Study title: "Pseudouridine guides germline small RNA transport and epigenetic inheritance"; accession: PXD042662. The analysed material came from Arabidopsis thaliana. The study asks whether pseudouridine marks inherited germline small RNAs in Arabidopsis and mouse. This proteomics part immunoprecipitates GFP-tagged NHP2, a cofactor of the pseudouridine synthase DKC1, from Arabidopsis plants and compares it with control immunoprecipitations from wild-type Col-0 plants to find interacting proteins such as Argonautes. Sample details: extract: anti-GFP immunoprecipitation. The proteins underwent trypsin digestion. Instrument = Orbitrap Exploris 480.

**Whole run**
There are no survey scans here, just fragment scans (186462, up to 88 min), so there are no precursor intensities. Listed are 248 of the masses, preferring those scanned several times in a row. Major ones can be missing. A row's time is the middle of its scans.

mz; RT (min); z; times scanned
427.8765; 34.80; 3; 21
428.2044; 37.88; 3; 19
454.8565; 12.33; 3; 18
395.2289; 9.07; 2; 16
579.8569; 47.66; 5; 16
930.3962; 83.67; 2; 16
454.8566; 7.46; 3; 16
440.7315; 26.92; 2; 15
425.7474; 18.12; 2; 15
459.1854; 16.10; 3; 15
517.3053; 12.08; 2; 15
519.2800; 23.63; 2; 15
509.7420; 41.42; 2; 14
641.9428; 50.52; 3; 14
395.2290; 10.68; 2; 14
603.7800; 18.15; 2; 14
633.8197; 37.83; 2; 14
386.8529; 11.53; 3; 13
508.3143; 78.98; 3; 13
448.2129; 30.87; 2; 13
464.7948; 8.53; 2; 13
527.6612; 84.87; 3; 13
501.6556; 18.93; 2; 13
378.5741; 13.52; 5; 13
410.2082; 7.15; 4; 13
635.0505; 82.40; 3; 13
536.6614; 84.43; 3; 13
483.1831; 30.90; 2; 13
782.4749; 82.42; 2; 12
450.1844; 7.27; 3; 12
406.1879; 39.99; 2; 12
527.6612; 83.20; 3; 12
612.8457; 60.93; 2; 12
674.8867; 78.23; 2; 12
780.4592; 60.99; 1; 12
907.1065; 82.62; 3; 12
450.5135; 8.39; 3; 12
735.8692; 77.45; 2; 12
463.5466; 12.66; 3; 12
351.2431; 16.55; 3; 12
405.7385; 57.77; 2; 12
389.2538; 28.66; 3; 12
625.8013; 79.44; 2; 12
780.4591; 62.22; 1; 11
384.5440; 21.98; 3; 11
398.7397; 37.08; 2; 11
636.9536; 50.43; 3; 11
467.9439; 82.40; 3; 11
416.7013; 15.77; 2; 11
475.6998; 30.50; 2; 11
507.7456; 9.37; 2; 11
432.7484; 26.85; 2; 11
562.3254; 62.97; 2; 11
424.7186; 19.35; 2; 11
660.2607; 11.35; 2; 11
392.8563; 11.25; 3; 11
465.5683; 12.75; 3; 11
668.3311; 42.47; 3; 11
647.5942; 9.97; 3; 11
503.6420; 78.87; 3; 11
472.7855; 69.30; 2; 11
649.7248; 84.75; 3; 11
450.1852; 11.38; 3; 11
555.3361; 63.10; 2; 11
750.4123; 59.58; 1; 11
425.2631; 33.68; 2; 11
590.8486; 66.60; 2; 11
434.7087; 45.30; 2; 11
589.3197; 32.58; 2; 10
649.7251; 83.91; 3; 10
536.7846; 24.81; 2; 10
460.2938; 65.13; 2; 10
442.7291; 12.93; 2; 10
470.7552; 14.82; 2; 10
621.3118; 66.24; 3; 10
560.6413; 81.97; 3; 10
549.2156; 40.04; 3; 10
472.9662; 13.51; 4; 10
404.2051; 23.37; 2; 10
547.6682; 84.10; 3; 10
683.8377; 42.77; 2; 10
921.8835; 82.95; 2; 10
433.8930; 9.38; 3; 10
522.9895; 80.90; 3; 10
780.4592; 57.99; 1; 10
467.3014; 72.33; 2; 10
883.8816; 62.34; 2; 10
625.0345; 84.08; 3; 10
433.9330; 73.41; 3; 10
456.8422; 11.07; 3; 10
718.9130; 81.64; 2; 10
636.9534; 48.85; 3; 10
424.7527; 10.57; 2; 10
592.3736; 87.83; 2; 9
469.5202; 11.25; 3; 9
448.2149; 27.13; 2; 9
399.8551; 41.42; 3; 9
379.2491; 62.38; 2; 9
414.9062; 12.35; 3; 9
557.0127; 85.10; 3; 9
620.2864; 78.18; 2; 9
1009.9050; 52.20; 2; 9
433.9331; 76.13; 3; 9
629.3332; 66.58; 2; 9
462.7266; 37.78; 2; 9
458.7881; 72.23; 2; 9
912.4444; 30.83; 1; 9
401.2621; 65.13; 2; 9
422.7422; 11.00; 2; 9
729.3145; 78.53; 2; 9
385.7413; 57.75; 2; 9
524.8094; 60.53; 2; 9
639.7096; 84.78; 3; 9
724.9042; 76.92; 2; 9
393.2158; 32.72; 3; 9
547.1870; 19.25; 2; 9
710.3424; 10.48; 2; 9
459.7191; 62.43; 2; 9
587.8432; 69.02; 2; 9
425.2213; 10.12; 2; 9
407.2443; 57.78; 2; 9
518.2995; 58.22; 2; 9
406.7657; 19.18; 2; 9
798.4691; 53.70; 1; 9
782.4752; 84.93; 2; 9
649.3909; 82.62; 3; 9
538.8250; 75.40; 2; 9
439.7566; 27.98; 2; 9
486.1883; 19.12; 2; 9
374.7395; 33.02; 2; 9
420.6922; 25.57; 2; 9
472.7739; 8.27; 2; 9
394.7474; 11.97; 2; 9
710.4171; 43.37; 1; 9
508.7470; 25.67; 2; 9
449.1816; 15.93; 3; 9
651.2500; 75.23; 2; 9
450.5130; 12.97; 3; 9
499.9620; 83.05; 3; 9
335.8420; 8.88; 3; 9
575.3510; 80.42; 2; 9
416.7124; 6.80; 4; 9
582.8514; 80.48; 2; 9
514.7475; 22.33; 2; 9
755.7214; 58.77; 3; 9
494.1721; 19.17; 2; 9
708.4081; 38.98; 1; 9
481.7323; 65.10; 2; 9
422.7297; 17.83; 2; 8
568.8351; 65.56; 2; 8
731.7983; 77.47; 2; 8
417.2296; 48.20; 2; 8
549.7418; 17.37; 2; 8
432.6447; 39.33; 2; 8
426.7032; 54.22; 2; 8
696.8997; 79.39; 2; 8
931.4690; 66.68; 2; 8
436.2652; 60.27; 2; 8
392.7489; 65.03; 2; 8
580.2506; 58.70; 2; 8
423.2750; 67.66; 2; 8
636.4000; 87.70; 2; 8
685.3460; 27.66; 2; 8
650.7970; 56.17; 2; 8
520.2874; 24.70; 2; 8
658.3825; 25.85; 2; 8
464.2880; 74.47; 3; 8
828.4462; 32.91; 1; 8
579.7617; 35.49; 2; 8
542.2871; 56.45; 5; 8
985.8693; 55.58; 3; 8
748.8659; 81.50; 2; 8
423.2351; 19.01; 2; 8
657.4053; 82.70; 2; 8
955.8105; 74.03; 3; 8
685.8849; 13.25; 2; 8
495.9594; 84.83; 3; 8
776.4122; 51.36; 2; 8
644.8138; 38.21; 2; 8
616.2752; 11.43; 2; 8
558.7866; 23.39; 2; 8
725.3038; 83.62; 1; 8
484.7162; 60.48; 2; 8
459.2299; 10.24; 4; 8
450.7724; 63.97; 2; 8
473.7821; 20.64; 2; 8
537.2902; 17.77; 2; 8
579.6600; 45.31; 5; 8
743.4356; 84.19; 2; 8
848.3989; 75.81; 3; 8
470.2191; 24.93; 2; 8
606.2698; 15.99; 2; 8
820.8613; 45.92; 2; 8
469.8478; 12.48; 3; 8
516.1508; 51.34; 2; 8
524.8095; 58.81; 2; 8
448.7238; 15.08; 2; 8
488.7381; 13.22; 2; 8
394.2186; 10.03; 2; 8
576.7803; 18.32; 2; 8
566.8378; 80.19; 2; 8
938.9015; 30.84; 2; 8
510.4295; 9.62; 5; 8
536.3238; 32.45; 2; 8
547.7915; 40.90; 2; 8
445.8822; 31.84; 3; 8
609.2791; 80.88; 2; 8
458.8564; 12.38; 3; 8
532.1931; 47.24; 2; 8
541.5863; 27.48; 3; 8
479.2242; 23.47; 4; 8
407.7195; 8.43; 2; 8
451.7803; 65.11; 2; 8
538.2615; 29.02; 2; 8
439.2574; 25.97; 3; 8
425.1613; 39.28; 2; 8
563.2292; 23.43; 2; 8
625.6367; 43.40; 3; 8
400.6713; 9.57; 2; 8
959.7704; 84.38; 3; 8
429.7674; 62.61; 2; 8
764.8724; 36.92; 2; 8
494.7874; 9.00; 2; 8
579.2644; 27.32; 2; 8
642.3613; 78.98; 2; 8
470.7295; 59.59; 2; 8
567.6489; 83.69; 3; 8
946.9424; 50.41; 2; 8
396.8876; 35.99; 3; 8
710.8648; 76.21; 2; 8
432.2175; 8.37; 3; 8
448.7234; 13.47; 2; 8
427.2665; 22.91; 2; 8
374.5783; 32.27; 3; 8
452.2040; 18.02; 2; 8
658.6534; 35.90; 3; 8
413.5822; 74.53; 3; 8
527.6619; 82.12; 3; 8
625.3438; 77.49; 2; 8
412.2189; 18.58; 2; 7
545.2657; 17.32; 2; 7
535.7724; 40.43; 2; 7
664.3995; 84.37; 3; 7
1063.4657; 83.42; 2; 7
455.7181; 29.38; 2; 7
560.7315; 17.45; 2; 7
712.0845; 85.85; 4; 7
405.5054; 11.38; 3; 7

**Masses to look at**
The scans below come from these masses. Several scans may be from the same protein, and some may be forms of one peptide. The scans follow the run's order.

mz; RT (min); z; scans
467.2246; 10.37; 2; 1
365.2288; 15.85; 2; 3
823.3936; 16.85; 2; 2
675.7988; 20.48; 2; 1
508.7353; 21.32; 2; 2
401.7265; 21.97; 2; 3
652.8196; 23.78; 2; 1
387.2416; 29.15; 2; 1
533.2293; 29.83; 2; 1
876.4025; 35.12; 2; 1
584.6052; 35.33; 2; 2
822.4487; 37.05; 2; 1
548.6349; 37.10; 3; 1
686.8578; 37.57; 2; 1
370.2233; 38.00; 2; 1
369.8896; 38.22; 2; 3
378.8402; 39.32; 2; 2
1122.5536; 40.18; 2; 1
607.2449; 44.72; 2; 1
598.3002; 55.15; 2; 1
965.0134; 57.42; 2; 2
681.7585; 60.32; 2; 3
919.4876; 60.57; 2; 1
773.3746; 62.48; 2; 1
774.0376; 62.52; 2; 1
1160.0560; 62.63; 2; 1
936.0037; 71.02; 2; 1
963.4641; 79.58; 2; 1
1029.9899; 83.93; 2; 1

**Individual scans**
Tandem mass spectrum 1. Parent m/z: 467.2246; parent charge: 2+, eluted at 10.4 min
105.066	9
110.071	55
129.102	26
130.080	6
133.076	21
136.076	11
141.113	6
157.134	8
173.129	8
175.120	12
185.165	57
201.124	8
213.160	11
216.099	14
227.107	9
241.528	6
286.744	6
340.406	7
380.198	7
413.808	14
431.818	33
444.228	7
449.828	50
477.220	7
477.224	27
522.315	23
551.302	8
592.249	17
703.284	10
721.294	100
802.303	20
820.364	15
Call: LVEN(+0.98)GNMR
How sure: secure
Peaks accounted for: 175.120 = y1 | 185.165 = a2 | 213.160 = b2 | 477.224 = y4 | 592.249 = y5 | 703.284 = y6-18 | 721.294 = y6 | 820.364 = y7

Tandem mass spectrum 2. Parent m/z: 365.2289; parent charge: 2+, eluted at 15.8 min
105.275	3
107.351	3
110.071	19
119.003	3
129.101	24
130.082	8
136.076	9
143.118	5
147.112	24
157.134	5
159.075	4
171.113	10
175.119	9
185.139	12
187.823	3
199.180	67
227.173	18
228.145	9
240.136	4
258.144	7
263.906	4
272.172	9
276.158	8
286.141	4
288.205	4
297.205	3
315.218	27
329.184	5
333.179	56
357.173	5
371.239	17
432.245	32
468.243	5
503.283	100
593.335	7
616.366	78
Call: ILAVGEK
How sure: secure
Peaks accounted for: 129.101 = y1-18 | 143.118 = int(AV-28) | 147.112 = y1 | 171.113 = int(AV) | 199.180 = a2 | 227.173 = b2 | 258.144 = y2-18 | 276.158 = y2 | 286.141 = int(VGE) | 333.179 = y3 | 432.245 = y4 | 503.283 = y5 | 616.366 = y6

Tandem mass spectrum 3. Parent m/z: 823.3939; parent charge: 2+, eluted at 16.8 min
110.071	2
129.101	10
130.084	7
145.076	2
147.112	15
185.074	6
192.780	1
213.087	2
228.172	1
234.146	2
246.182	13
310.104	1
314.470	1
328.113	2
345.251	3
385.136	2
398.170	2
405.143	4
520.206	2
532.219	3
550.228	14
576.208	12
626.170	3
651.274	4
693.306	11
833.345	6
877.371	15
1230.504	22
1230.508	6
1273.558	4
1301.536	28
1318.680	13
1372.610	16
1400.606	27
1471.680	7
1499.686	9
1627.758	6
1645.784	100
Call: (+26.02)-EGDGYERPNEGAVVK
How sure: probable
Peaks accounted for: 129.101 = y1-18 | 130.084 = y1-17 | 147.112 = y1 | 213.087 = b2 | 228.172 = y2-18 | 246.182 = y2 | 310.104 = b3-18 | 328.113 = b3 | 345.251 = y3 | 385.136 = b4 | 398.170 = int(PNEG) | 651.274 = b12^2 | 833.345 = b7 | 1230.504 = b11 | 1301.536 = b12 | 1318.680 = y12 | 1372.610 = a13 | 1400.606 = b13 | 1471.680 = a14 | 1499.686 = b14 | 1645.784 = parent

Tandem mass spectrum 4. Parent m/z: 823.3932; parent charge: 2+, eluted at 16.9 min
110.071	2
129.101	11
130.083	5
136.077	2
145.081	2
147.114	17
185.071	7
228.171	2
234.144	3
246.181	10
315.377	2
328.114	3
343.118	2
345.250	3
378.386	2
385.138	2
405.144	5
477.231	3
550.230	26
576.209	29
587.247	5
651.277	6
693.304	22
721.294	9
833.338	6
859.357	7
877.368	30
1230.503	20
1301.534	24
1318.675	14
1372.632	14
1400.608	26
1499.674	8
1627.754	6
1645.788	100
Same precursor as scan 3 and at about the same time. The peaks in common include scan 3's b12, b12^2, b13, b14, y1, y2, y3 and y12.
Call: (+26.02)-EGDGYERPNEGAVVK
How sure: favoured
Peaks accounted for: 129.101 = y1-18 | 136.077 = immonium Y | 147.114 = y1 | 228.171 = y2-18 | 246.181 = y2 | 328.114 = b3 | 345.250 = y3 | 385.138 = b4 | 587.247 = b10^2 | 651.277 = b12^2 | 833.338 = b7 | 1230.503 = b11 | 1301.534 = b12 | 1318.675 = y12 | 1400.608 = b13 | 1499.674 = b14 | 1645.788 = parent

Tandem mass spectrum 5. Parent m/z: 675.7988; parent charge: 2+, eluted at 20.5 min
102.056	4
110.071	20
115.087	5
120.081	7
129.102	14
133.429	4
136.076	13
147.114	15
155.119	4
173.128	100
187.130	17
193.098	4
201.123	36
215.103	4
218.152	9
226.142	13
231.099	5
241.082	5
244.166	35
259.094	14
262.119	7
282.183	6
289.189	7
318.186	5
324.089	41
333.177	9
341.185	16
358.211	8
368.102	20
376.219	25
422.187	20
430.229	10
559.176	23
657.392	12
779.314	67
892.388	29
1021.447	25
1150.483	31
Call: SIEEISDDEGEK
How sure: secure
Peaks accounted for: 102.056 = immonium E | 129.102 = y1-18 | 147.114 = y1 | 173.128 = a2 | 201.123 = b2 | 231.099 = int(EE-28) | 241.082 = int(EE-18) | 259.094 = int(EE) | 333.177 = y3 | 779.314 = y7 | 892.388 = y8 | 1021.447 = y9 | 1150.483 = y10

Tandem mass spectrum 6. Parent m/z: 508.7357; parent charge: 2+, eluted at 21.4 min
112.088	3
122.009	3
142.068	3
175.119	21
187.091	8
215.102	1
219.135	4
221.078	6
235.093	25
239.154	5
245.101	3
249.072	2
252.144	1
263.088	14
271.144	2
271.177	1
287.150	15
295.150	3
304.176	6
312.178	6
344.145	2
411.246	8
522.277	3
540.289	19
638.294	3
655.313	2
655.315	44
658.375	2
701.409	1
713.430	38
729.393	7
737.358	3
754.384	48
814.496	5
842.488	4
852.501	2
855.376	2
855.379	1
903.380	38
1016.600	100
Call: LC(+45.99)VDEVHR
How sure: secure
Peaks accounted for: 112.088 = immonium R-17 | 175.119 = y1 | 215.102 = int(VD) | 221.078 = int(C(+45.99)V-28) | 235.093 = a2 | 249.072 = int(C(+45.99)V) | 263.088 = b2 | 295.150 = y2-17 | 312.178 = y2 | 344.145 = b3-18 | 411.246 = y3 | 522.277 = y4-18 | 540.289 = y4 | 638.294 = y5-17 | 655.315 = y5 | 737.358 = y6-17 | 754.384 = y6 | 903.380 = y7

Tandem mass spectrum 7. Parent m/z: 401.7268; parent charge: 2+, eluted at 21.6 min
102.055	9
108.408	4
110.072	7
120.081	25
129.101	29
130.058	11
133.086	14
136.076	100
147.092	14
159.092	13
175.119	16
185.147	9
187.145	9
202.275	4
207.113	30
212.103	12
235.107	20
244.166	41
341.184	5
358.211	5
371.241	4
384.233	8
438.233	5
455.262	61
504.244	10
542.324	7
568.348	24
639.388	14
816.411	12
Call: YAIPNPK
How sure: secure
Peaks accounted for: 136.076 = immonium Y | 207.113 = a2 | 212.103 = int(PN) | 235.107 = b2 | 244.166 = y2 | 341.184 = y3-17 | 358.211 = y3 | 438.233 = y4-17 | 455.262 = y4 | 568.348 = y5 | 639.388 = y6

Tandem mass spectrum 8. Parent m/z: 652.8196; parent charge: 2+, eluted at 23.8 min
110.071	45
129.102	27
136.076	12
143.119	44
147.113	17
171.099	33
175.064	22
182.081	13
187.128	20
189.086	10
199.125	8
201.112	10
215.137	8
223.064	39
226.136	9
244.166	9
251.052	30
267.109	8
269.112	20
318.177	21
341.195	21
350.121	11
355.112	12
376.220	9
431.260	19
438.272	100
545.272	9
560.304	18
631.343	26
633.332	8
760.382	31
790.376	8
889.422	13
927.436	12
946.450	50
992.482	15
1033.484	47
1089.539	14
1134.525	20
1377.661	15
Call: GLTSGEEAELGGGK
How sure: secure
Peaks accounted for: 129.102 = y1-18 | 143.119 = a2 | 147.113 = y1 | 244.166 = a3 | 318.177 = y4 | 431.260 = y5 | 560.304 = y6 | 631.343 = y7 | 760.382 = y8 | 889.422 = y9 | 946.450 = y10 | 1033.484 = y11 | 1134.525 = y12

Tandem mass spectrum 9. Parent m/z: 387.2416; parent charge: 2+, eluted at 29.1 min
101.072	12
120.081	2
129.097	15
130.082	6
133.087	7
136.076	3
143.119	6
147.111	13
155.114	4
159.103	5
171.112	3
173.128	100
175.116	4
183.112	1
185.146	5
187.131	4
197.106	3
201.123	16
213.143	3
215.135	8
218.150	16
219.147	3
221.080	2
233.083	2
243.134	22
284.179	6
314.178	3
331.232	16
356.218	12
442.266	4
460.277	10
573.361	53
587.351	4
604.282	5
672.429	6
Call: TVLELAK
How sure: secure
Peaks accounted for: 147.111 = y1 | 173.128 = a2 | 183.112 = b2-18 | 201.123 = b2 | 218.150 = y2 | 243.134 = int(LE) | 331.232 = y3 | 356.218 = int(LEL) | 442.266 = y4-18 | 460.277 = y4 | 573.361 = y5 | 672.429 = y6

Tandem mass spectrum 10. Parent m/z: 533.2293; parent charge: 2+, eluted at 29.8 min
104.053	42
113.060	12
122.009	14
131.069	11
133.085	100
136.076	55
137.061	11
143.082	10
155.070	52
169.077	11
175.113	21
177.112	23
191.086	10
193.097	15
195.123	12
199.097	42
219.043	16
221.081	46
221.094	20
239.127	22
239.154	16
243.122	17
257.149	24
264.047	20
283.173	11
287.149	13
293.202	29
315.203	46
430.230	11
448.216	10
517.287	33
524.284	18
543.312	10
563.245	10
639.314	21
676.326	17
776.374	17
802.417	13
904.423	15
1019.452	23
Call: C(+45.99)NMQIDPAK
How sure: secure
Peaks accounted for: 104.053 = immonium M | 122.009 = a1 | 264.047 = b2 | 315.203 = y3 | 430.230 = y4 | 543.312 = y5 | 802.417 = y7

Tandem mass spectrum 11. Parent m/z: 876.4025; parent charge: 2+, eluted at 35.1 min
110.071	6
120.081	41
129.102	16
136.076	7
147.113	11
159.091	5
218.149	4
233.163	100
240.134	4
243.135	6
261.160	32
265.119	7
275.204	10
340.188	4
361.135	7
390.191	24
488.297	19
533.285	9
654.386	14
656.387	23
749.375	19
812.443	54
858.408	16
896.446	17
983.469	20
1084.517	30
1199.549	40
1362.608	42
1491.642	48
Call: FIEYDTSFSEEEKK
How sure: secure
Peaks accounted for: 120.081 = immonium F | 129.102 = y1-18 | 136.076 = immonium Y | 147.113 = y1 | 233.163 = a2 | 243.135 = int(IE) | 261.160 = b2 | 275.204 = y2 | 533.285 = y4 | 749.375 = y6 | 896.446 = y7 | 983.469 = y8 | 1084.517 = y9 | 1199.549 = y10 | 1362.608 = y11 | 1491.642 = y12

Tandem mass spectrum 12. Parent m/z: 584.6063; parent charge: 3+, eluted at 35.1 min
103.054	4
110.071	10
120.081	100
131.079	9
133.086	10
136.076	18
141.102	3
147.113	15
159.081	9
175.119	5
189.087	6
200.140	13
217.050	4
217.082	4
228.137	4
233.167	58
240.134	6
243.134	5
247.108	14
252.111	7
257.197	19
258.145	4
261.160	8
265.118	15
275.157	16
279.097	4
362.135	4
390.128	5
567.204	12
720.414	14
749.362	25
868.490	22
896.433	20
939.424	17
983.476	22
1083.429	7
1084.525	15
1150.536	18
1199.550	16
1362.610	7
Same neutral mass as scan 11, in a different charge state and at about the same time. Shared peaks include scan 11's b2, y1, y6, y7, y8, y9, y10 and y11.
Call: FIEYDTSFSEEEKK
How sure: secure
Peaks accounted for: 120.081 = immonium F | 136.076 = immonium Y | 147.113 = y1 | 189.087 = int(TS) | 217.082 = int(DT) | 233.167 = a2 | 243.134 = int(IE) | 257.197 = y2-18 | 258.145 = y4-18^2 | 261.160 = b2 | 279.097 = int(YD) | 749.362 = y6 | 896.433 = y7 | 983.476 = y8 | 1084.525 = y9 | 1199.550 = y10 | 1362.610 = y11

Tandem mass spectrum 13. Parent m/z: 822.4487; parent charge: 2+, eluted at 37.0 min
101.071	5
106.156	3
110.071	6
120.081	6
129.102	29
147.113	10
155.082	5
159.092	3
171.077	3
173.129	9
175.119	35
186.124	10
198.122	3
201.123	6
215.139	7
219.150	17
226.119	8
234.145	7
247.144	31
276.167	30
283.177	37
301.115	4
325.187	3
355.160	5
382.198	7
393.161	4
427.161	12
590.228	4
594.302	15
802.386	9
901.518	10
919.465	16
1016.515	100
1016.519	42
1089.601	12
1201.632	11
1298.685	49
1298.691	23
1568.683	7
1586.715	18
Call: VFVPGKPPIDYQGAR
How sure: secure
Peaks accounted for: 101.071 = immonium Q | 120.081 = immonium F | 155.082 = int(PG) | 175.119 = y1 | 186.124 = int(GK) | 219.150 = a2 | 247.144 = b2 | 283.177 = int(PGK) | 594.302 = y5 | 919.465 = y8 | 1016.515 = y9 | 1201.632 = y11 | 1298.685 = y12

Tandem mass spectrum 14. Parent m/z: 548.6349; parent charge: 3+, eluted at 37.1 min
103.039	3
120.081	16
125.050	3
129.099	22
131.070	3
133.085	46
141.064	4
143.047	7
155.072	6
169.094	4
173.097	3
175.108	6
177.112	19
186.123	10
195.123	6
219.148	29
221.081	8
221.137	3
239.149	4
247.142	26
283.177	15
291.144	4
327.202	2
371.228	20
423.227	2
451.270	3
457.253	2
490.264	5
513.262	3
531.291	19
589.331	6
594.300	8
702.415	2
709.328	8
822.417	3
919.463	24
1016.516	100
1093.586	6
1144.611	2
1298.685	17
The same neutral mass as scan 13, at another charge and at about the same time. The peaks in common include scan 13's b2, y5, y8, y9 and y12.
Call: VFVPGKPPIDYQGAR
How sure: secure
Peaks accounted for: 120.081 = immonium F | 186.123 = int(GK) | 219.148 = a2 | 247.142 = b2 | 283.177 = int(PGK) | 423.227 = int(PPID) | 594.300 = y5 | 709.328 = y6 | 822.417 = y7 | 919.463 = y8 | 1016.516 = y9 | 1144.611 = y10 | 1298.685 = y12

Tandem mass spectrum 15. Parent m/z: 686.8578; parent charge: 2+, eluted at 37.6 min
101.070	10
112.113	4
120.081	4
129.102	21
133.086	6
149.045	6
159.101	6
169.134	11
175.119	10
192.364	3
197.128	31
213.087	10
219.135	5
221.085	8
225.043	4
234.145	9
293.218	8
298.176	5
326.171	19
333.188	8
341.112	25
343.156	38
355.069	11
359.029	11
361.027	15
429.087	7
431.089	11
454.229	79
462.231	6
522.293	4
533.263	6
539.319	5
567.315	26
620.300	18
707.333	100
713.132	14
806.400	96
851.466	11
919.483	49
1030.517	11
Call: (+26.02)-LGEQLVSSAEGTR
How sure: probable
Peaks accounted for: 101.070 = immonium Q | 112.113 = a1 | 169.134 = a2 | 175.119 = y1 | 197.128 = b2 | 298.176 = a3 | 326.171 = b3 | 333.188 = y3 | 454.229 = b4 | 462.231 = y4 | 533.263 = y5 | 539.319 = a5 | 567.315 = b5 | 620.300 = y6 | 707.333 = y7 | 806.400 = y8 | 919.483 = y9 | 1030.517 = y10-17

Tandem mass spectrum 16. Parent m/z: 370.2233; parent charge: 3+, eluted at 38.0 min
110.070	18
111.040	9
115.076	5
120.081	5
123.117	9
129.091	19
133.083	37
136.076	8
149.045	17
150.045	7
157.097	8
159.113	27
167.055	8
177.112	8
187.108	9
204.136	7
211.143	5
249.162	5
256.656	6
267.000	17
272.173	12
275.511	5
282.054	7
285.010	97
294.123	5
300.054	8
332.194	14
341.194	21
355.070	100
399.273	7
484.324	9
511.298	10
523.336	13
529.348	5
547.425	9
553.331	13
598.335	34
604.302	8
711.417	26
Call: LPSVLSGLHGK with an M+1 precursor
How sure: secure
Peaks accounted for: 110.070 = immonium H | 187.108 = y2-17 | 204.136 = y2 | 211.143 = b2 | 332.194 = y10^3 | 341.194 = y3 | 511.298 = y5 | 598.335 = y6 | 711.417 = y7

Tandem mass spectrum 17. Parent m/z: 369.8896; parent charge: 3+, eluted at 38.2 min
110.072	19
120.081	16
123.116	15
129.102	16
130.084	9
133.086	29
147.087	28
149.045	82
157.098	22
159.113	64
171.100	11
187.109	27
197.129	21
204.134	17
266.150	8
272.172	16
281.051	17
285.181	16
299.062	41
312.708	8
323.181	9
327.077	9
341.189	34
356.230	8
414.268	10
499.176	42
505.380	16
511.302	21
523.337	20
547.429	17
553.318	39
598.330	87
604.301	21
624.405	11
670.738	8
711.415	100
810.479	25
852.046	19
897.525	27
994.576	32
Call: LPSVLSGLHGK
How sure: secure
Peaks accounted for: 110.072 = immonium H | 129.102 = y1-18 | 130.084 = y1-17 | 171.100 = y3^2 | 187.109 = y2-17 | 204.134 = y2 | 323.181 = y3-18 | 341.189 = y3 | 511.302 = y5 | 598.330 = y6 | 711.415 = y7 | 810.479 = y8 | 897.525 = y9 | 994.576 = y10

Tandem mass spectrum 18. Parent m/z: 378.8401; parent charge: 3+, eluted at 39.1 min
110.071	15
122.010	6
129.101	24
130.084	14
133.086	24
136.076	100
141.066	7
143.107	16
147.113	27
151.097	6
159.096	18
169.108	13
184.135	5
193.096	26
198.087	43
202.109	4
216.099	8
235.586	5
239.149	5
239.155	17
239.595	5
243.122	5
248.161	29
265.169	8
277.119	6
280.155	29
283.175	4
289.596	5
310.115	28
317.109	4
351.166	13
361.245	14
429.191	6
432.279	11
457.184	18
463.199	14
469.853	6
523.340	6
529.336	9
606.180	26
Call: DGHFC(+45.99)PALTK
How sure: secure
Peaks accounted for: 110.071 = immonium H | 129.101 = y1-18 | 130.084 = y1-17 | 147.113 = y1 | 248.161 = y2 | 265.169 = y5^2 | 310.115 = b3 | 361.245 = y3 | 429.191 = a4 | 432.279 = y4 | 457.184 = b4 | 529.336 = y5 | 606.180 = b5

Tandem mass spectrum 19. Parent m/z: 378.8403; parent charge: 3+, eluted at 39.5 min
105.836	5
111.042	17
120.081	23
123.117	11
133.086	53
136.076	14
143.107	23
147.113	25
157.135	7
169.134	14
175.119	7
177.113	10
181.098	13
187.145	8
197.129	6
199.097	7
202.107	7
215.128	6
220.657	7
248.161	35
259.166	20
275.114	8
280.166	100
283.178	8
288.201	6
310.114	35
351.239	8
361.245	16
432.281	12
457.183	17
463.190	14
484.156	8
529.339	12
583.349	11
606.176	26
The same precursor as scan 18 and at about the same time. The peaks in common include scan 18's b3, b4, b5, y1, y2, y3, y4 and y5.
Call: DGHFC(+45.99)PALTK
How sure: secure
Peaks accounted for: 120.081 = immonium F | 147.113 = y1 | 248.161 = y2 | 310.114 = b3 | 361.245 = y3 | 432.281 = y4 | 457.183 = b4 | 529.339 = y5 | 606.176 = b5

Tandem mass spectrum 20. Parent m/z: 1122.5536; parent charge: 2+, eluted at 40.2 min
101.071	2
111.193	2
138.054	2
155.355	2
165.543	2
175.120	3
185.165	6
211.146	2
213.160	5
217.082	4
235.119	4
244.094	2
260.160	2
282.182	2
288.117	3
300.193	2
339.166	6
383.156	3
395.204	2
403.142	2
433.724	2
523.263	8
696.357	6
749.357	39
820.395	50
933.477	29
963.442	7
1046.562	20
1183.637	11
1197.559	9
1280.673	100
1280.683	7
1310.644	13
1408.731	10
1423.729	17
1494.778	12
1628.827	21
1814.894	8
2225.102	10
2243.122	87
Call: IVSEADGYQPHLIAPEQGYR with an M+1 precursor
How sure: secure
Peaks accounted for: 101.071 = immonium Q | 175.120 = y1 | 185.165 = a2 | 213.160 = b2 | 217.082 = int(SE) | 235.119 = int(PH) | 244.094 = int(ADG) | 282.182 = b3-18 | 288.117 = int(SEA) | 300.193 = b3 | 395.204 = y3 | 523.263 = y4 | 696.357 = y12-17^2 | 749.357 = y6 | 820.395 = y7 | 933.477 = y8 | 963.442 = b9 | 1046.562 = y9 | 1183.637 = y10 | 1197.559 = b11 | 1280.673 = y11 | 1310.644 = b12 | 1408.731 = y12 | 1423.729 = b13 | 1494.778 = b14 | 1628.827 = y14 | 1814.894 = y16 | 2243.122 = parent

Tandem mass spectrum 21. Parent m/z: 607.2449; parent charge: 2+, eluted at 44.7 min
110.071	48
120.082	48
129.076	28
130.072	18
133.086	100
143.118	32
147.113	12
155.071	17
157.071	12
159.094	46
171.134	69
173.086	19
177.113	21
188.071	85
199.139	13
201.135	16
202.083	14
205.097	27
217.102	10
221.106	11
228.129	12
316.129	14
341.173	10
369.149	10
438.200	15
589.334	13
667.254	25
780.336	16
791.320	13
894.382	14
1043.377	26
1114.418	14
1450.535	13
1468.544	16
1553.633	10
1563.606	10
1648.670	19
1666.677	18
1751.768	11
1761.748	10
Call: VAC(+45.99)NLNDAAC(+45.99)K
How sure: probable
Peaks accounted for: 143.118 = a2 | 147.113 = y1 | 667.254 = y6 | 780.336 = y7 | 894.382 = y8 | 1043.377 = y9 | 1114.418 = y10

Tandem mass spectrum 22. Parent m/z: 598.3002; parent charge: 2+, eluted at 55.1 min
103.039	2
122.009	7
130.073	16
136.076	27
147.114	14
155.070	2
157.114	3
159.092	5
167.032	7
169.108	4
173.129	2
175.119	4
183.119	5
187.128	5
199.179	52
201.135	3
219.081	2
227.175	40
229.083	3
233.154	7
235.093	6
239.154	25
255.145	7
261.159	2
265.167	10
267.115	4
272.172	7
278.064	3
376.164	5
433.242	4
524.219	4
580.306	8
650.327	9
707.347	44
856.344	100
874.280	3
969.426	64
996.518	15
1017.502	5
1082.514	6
Call: LLIC(+45.99)GGSAYPR
How sure: secure
Peaks accounted for: 136.076 = immonium Y | 175.119 = y1 | 199.179 = a2 | 227.175 = b2 | 255.145 = y2-17 | 272.172 = y2 | 650.327 = y6 | 707.347 = y7 | 856.344 = y8 | 969.426 = y9 | 1082.514 = y10

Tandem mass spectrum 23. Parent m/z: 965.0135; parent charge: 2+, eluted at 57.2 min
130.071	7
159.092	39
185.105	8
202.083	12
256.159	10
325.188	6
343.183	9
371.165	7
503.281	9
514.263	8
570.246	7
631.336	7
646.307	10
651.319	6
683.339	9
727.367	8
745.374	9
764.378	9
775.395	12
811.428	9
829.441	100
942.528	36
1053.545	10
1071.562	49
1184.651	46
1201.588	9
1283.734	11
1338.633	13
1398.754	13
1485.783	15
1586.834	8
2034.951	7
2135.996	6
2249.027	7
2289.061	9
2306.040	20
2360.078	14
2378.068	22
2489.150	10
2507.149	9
Call: AALSTSDVIELPTQDQLK
How sure: secure
Peaks accounted for: 325.188 = b4-18 | 503.281 = y4 | 631.336 = y5 | 646.307 = b7 | 683.339 = int(PTQDQL) | 727.367 = b8-18 | 745.374 = b8 | 811.428 = y7-18 | 829.441 = y7 | 942.528 = y8 | 1053.545 = y9-18 | 1071.562 = y9 | 1184.651 = y10 | 1283.734 = y11 | 1398.754 = y12 | 1485.783 = y13 | 1586.834 = y14

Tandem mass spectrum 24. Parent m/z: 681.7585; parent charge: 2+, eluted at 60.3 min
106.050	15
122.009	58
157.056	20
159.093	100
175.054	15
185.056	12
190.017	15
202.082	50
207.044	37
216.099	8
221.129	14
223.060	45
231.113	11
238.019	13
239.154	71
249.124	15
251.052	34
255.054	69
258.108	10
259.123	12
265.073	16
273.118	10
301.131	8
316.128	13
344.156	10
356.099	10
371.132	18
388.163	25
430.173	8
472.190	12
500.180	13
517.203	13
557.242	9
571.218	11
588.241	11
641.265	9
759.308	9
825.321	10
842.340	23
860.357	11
Call: SNWEAGNTFTC(+45.99)S
How sure: secure
Peaks accounted for: 106.050 = y1 | 159.093 = immonium W | 185.056 = b2-17 | 202.082 = b2 | 258.108 = int(EAG) | 273.118 = int(GNT) | 344.156 = int(AGNT) | 356.099 = y3 | 371.132 = b3-17 | 388.163 = b3 | 430.173 = int(NWE) | 500.180 = b4-17 | 517.203 = b4 | 571.218 = b5-17 | 588.241 = b5 | 759.308 = b7 | 842.340 = b8-18 | 860.357 = b8

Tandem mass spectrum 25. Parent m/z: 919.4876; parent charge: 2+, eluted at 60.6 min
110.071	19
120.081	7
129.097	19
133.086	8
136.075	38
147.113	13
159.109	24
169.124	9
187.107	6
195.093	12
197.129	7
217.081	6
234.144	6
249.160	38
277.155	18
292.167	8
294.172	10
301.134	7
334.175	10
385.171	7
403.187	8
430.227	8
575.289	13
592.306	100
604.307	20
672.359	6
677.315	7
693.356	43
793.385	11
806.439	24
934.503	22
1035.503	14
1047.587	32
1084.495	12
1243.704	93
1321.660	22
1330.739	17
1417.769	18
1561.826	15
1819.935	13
Call: LYGSSSPVLQLTPSNFK
How sure: uncertain
Also possible: LYGSSSPVIQLTPSNFK, uncertain
The I/L forms fit the peaks equally well.
Peaks accounted for (first sequence): 120.081 = immonium F | 136.075 = immonium Y | 147.113 = y1 | 197.129 = int(PV) | 249.160 = a2 | 277.155 = b2 | 334.175 = b3 | 575.289 = y5-17 | 592.306 = y5 | 693.356 = y6 | 806.439 = y7 | 934.503 = y8 | 1047.587 = y9 | 1243.704 = y11 | 1330.739 = y12 | 1417.769 = y13 | 1561.826 = y15

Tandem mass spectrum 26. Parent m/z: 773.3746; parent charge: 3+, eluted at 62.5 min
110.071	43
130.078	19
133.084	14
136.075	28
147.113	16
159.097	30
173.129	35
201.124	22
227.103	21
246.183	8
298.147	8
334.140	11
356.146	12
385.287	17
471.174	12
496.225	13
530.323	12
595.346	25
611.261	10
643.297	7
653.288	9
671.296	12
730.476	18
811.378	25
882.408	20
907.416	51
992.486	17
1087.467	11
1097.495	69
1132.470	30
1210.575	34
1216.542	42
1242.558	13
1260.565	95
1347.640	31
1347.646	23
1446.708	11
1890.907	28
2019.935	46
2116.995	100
Call: VTPEEDSLVHISQASLDC(+45.99)TVK with an M+1 precursor
How sure: secure
Peaks accounted for: 110.071 = immonium H | 147.113 = y1 | 173.129 = a2 | 201.124 = b2 | 227.103 = int(PE) | 246.183 = y2 | 356.146 = int(PEE) | 471.174 = int(PEED) | 496.225 = y4 | 611.261 = y5 | 643.297 = a6 | 653.288 = b6-18 | 671.296 = b6 | 811.378 = y7 | 882.408 = y8 | 1097.495 = y10 | 1210.575 = y11 | 1347.640 = y12 | 1446.708 = y13 | 1890.907 = y17 | 2019.935 = y18 | 2116.995 = y19

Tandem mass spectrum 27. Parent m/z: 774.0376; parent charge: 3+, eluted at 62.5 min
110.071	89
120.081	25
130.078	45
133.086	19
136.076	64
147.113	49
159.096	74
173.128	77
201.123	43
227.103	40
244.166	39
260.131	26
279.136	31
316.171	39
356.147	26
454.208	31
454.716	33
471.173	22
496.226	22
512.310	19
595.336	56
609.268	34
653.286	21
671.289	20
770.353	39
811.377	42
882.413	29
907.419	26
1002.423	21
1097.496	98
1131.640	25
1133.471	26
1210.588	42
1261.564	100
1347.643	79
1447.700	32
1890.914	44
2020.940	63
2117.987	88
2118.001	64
Call: VTPEEDSLVHISQASLDC(+45.99)TVK with an M+3 precursor
How sure: probable
Peaks accounted for: 110.071 = immonium H | 147.113 = y1 | 173.128 = a2 | 201.123 = b2 | 356.147 = int(PEE) | 471.173 = int(PEED) | 496.226 = y4 | 653.286 = b6-18 | 671.289 = b6 | 811.377 = y7 | 882.413 = y8 | 1097.496 = y10 | 1210.588 = y11 | 1347.643 = y12 | 1890.914 = y17

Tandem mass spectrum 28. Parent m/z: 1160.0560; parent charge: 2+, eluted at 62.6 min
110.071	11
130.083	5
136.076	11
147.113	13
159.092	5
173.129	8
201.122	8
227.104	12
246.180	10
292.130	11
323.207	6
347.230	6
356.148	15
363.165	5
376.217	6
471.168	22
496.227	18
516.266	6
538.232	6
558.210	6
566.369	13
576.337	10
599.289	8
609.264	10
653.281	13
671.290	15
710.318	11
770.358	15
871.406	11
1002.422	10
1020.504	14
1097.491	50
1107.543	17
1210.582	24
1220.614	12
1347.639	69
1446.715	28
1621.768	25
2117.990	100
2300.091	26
Call: VTPEEDSLVHISQASLDC(+45.99)TVK with an M+2 precursor
How sure: secure
Peaks accounted for: 110.071 = immonium H | 147.113 = y1 | 173.129 = a2 | 201.122 = b2 | 227.104 = int(PE) | 246.180 = y2 | 347.230 = y3 | 356.148 = int(PEE) | 496.227 = y4 | 653.281 = b6-18 | 671.290 = b6 | 871.406 = b8 | 1097.491 = y10 | 1107.543 = b10 | 1210.582 = y11 | 1220.614 = b11 | 1347.639 = y12 | 1446.715 = y13

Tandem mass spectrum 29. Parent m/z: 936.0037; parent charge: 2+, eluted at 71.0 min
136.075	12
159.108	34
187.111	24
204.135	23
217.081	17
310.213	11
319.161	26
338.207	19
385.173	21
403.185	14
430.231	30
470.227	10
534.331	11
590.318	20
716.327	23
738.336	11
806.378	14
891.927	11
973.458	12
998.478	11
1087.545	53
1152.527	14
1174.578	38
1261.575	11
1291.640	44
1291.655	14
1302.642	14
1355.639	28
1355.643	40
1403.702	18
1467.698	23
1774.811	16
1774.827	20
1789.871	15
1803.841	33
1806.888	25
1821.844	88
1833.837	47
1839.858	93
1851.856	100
Call: QILLTQSPAIMSASPGQ(+0.98)K
How sure: probable
Peaks accounted for: 338.207 = b3-17 | 430.231 = y4 | 806.378 = y8 | 973.458 = y10-17 | 1087.545 = y11 | 1174.578 = y12 | 1302.642 = y13 | 1403.702 = y14

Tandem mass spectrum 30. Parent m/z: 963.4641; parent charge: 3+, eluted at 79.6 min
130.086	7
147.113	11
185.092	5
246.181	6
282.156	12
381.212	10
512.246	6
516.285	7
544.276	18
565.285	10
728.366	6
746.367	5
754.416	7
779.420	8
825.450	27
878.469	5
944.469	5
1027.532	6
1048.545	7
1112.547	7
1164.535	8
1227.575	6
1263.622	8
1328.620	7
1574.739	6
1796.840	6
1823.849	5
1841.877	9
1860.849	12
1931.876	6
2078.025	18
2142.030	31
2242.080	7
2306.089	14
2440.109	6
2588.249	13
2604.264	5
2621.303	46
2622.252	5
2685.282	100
Call: unknown

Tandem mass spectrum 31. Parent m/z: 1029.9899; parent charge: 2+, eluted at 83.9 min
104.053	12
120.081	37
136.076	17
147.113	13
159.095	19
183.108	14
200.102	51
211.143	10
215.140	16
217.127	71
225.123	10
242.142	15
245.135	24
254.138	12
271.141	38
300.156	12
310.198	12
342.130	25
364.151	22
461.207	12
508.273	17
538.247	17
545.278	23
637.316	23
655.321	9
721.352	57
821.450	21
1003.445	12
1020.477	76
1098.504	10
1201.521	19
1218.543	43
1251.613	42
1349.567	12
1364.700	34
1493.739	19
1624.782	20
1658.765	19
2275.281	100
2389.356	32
Call: AQAYMELSDLDLAEFDVK with an M+1 precursor
How sure: secure
Peaks accounted for: 104.053 = immonium M | 120.081 = immonium F | 136.076 = immonium Y | 147.113 = y1 | 200.102 = b2 | 271.141 = b3 | 300.156 = int(DLA) | 461.207 = int(MELS) | 508.273 = y4 | 637.316 = y5 | 821.450 = y7 | 1020.477 = parent-18^2 | 1251.613 = y11 | 1364.700 = y12 | 1493.739 = y13 | 1624.782 = y14

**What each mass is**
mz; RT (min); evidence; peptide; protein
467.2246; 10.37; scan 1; LVEN(+0.98)GNMR; HHL1
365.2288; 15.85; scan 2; ILAVGEK; FKBP62
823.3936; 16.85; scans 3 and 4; (+26.02)-EGDGYERPNEGAVVK; FKBP62
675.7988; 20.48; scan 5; SIEEISDDEGEK; DRP2B
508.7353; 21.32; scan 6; LC(+45.99)VDEVHR; DRP2B (or a close relative)
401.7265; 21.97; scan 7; YAIPNPK; MPT3
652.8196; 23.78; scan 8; GLTSGEEAELGGGK; JAL35
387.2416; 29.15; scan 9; TVLELAK; DRP2B
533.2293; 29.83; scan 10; C(+45.99)NMQIDPAK; MPT3
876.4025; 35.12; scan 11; FIEYDTSFSEEEKK; FKBP62
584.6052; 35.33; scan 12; FIEYDTSFSEEEKK; FKBP62
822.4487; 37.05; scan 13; VFVPGKPPIDYQGAR; PDIL2-2
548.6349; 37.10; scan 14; VFVPGKPPIDYQGAR; PDIL2-2
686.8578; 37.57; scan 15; (+26.02)-LGEQLVSSAEGTR; DRP2B
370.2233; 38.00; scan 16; LPSVLSGLHGK with an M+1 precursor; a variant or close relative of DRP2B
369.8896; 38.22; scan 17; LPSVLSGLHGK; a variant or close relative of DRP2B
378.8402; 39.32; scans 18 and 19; DGHFC(+45.99)PALTK; FKBP62
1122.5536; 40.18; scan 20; IVSEADGYQPHLIAPEQGYR with an M+1 precursor; DRP1E
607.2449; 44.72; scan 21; VAC(+45.99)NLNDAAC(+45.99)K; FKBP62
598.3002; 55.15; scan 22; LLIC(+45.99)GGSAYPR; SHM4
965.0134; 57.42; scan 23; AALSTSDVIELPTQDQLK; HHL1
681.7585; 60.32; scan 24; SNWEAGNTFTC(+45.99)S; -
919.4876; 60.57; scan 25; LYGSSSPVLQLTPSNFK (I or L uncertain); PDIL2-2
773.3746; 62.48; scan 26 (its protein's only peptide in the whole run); VTPEEDSLVHISQASLDC(+45.99)TVK with an M+1 precursor; HDT2 (rests on one peptide)
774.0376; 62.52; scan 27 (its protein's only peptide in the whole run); VTPEEDSLVHISQASLDC(+45.99)TVK with an M+3 precursor; HDT2 (rests on one peptide)
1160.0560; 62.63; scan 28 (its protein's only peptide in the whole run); VTPEEDSLVHISQASLDC(+45.99)TVK with an M+2 precursor; HDT2 (rests on one peptide)
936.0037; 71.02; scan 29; QILLTQSPAIMSASPGQ(+0.98)K; -
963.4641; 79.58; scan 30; no label; -
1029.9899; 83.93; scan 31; AQAYMELSDLDLAEFDVK with an M+1 precursor; FKBP62

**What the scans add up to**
- Scans 1 and 23: 2 peptides of Protein HHL1, chloroplastic (HHL1, Q8LDL0). These scans cover residues 165-190 of its 231 residues.
- Scans 2, 3, 11, 12, 18, 19, 21 and 31: 6 peptides of Peptidyl-prolyl cis-trans isomerase FKBP62 (FKBP62, Q38931). These scans cover residues 160-166, 202-211, 280-294, 429-442, 449-459 and 490-507 of its 551 residues. Scan 4 may belong here too.
- Scans 5, 6, 9, 15, 16 and 17: 5 peptides of Dynamin-2B (DRP2B, Q9LQ55) or of its close relatives.
- Scans 7 and 10: 2 peptides of Mitochondrial phosphate carrier protein 3, mitochondrial (MPT3, Q9FMU6). These scans cover residues 104-112 and 261-267 of its 375 residues.
- Scans 13, 14 and 25: 2 peptides of Protein disulfide-isomerase like 2-2 (PDIL2-2, Q9MAU6). These scans cover residues 27-43 and 110-124 of its 447 residues.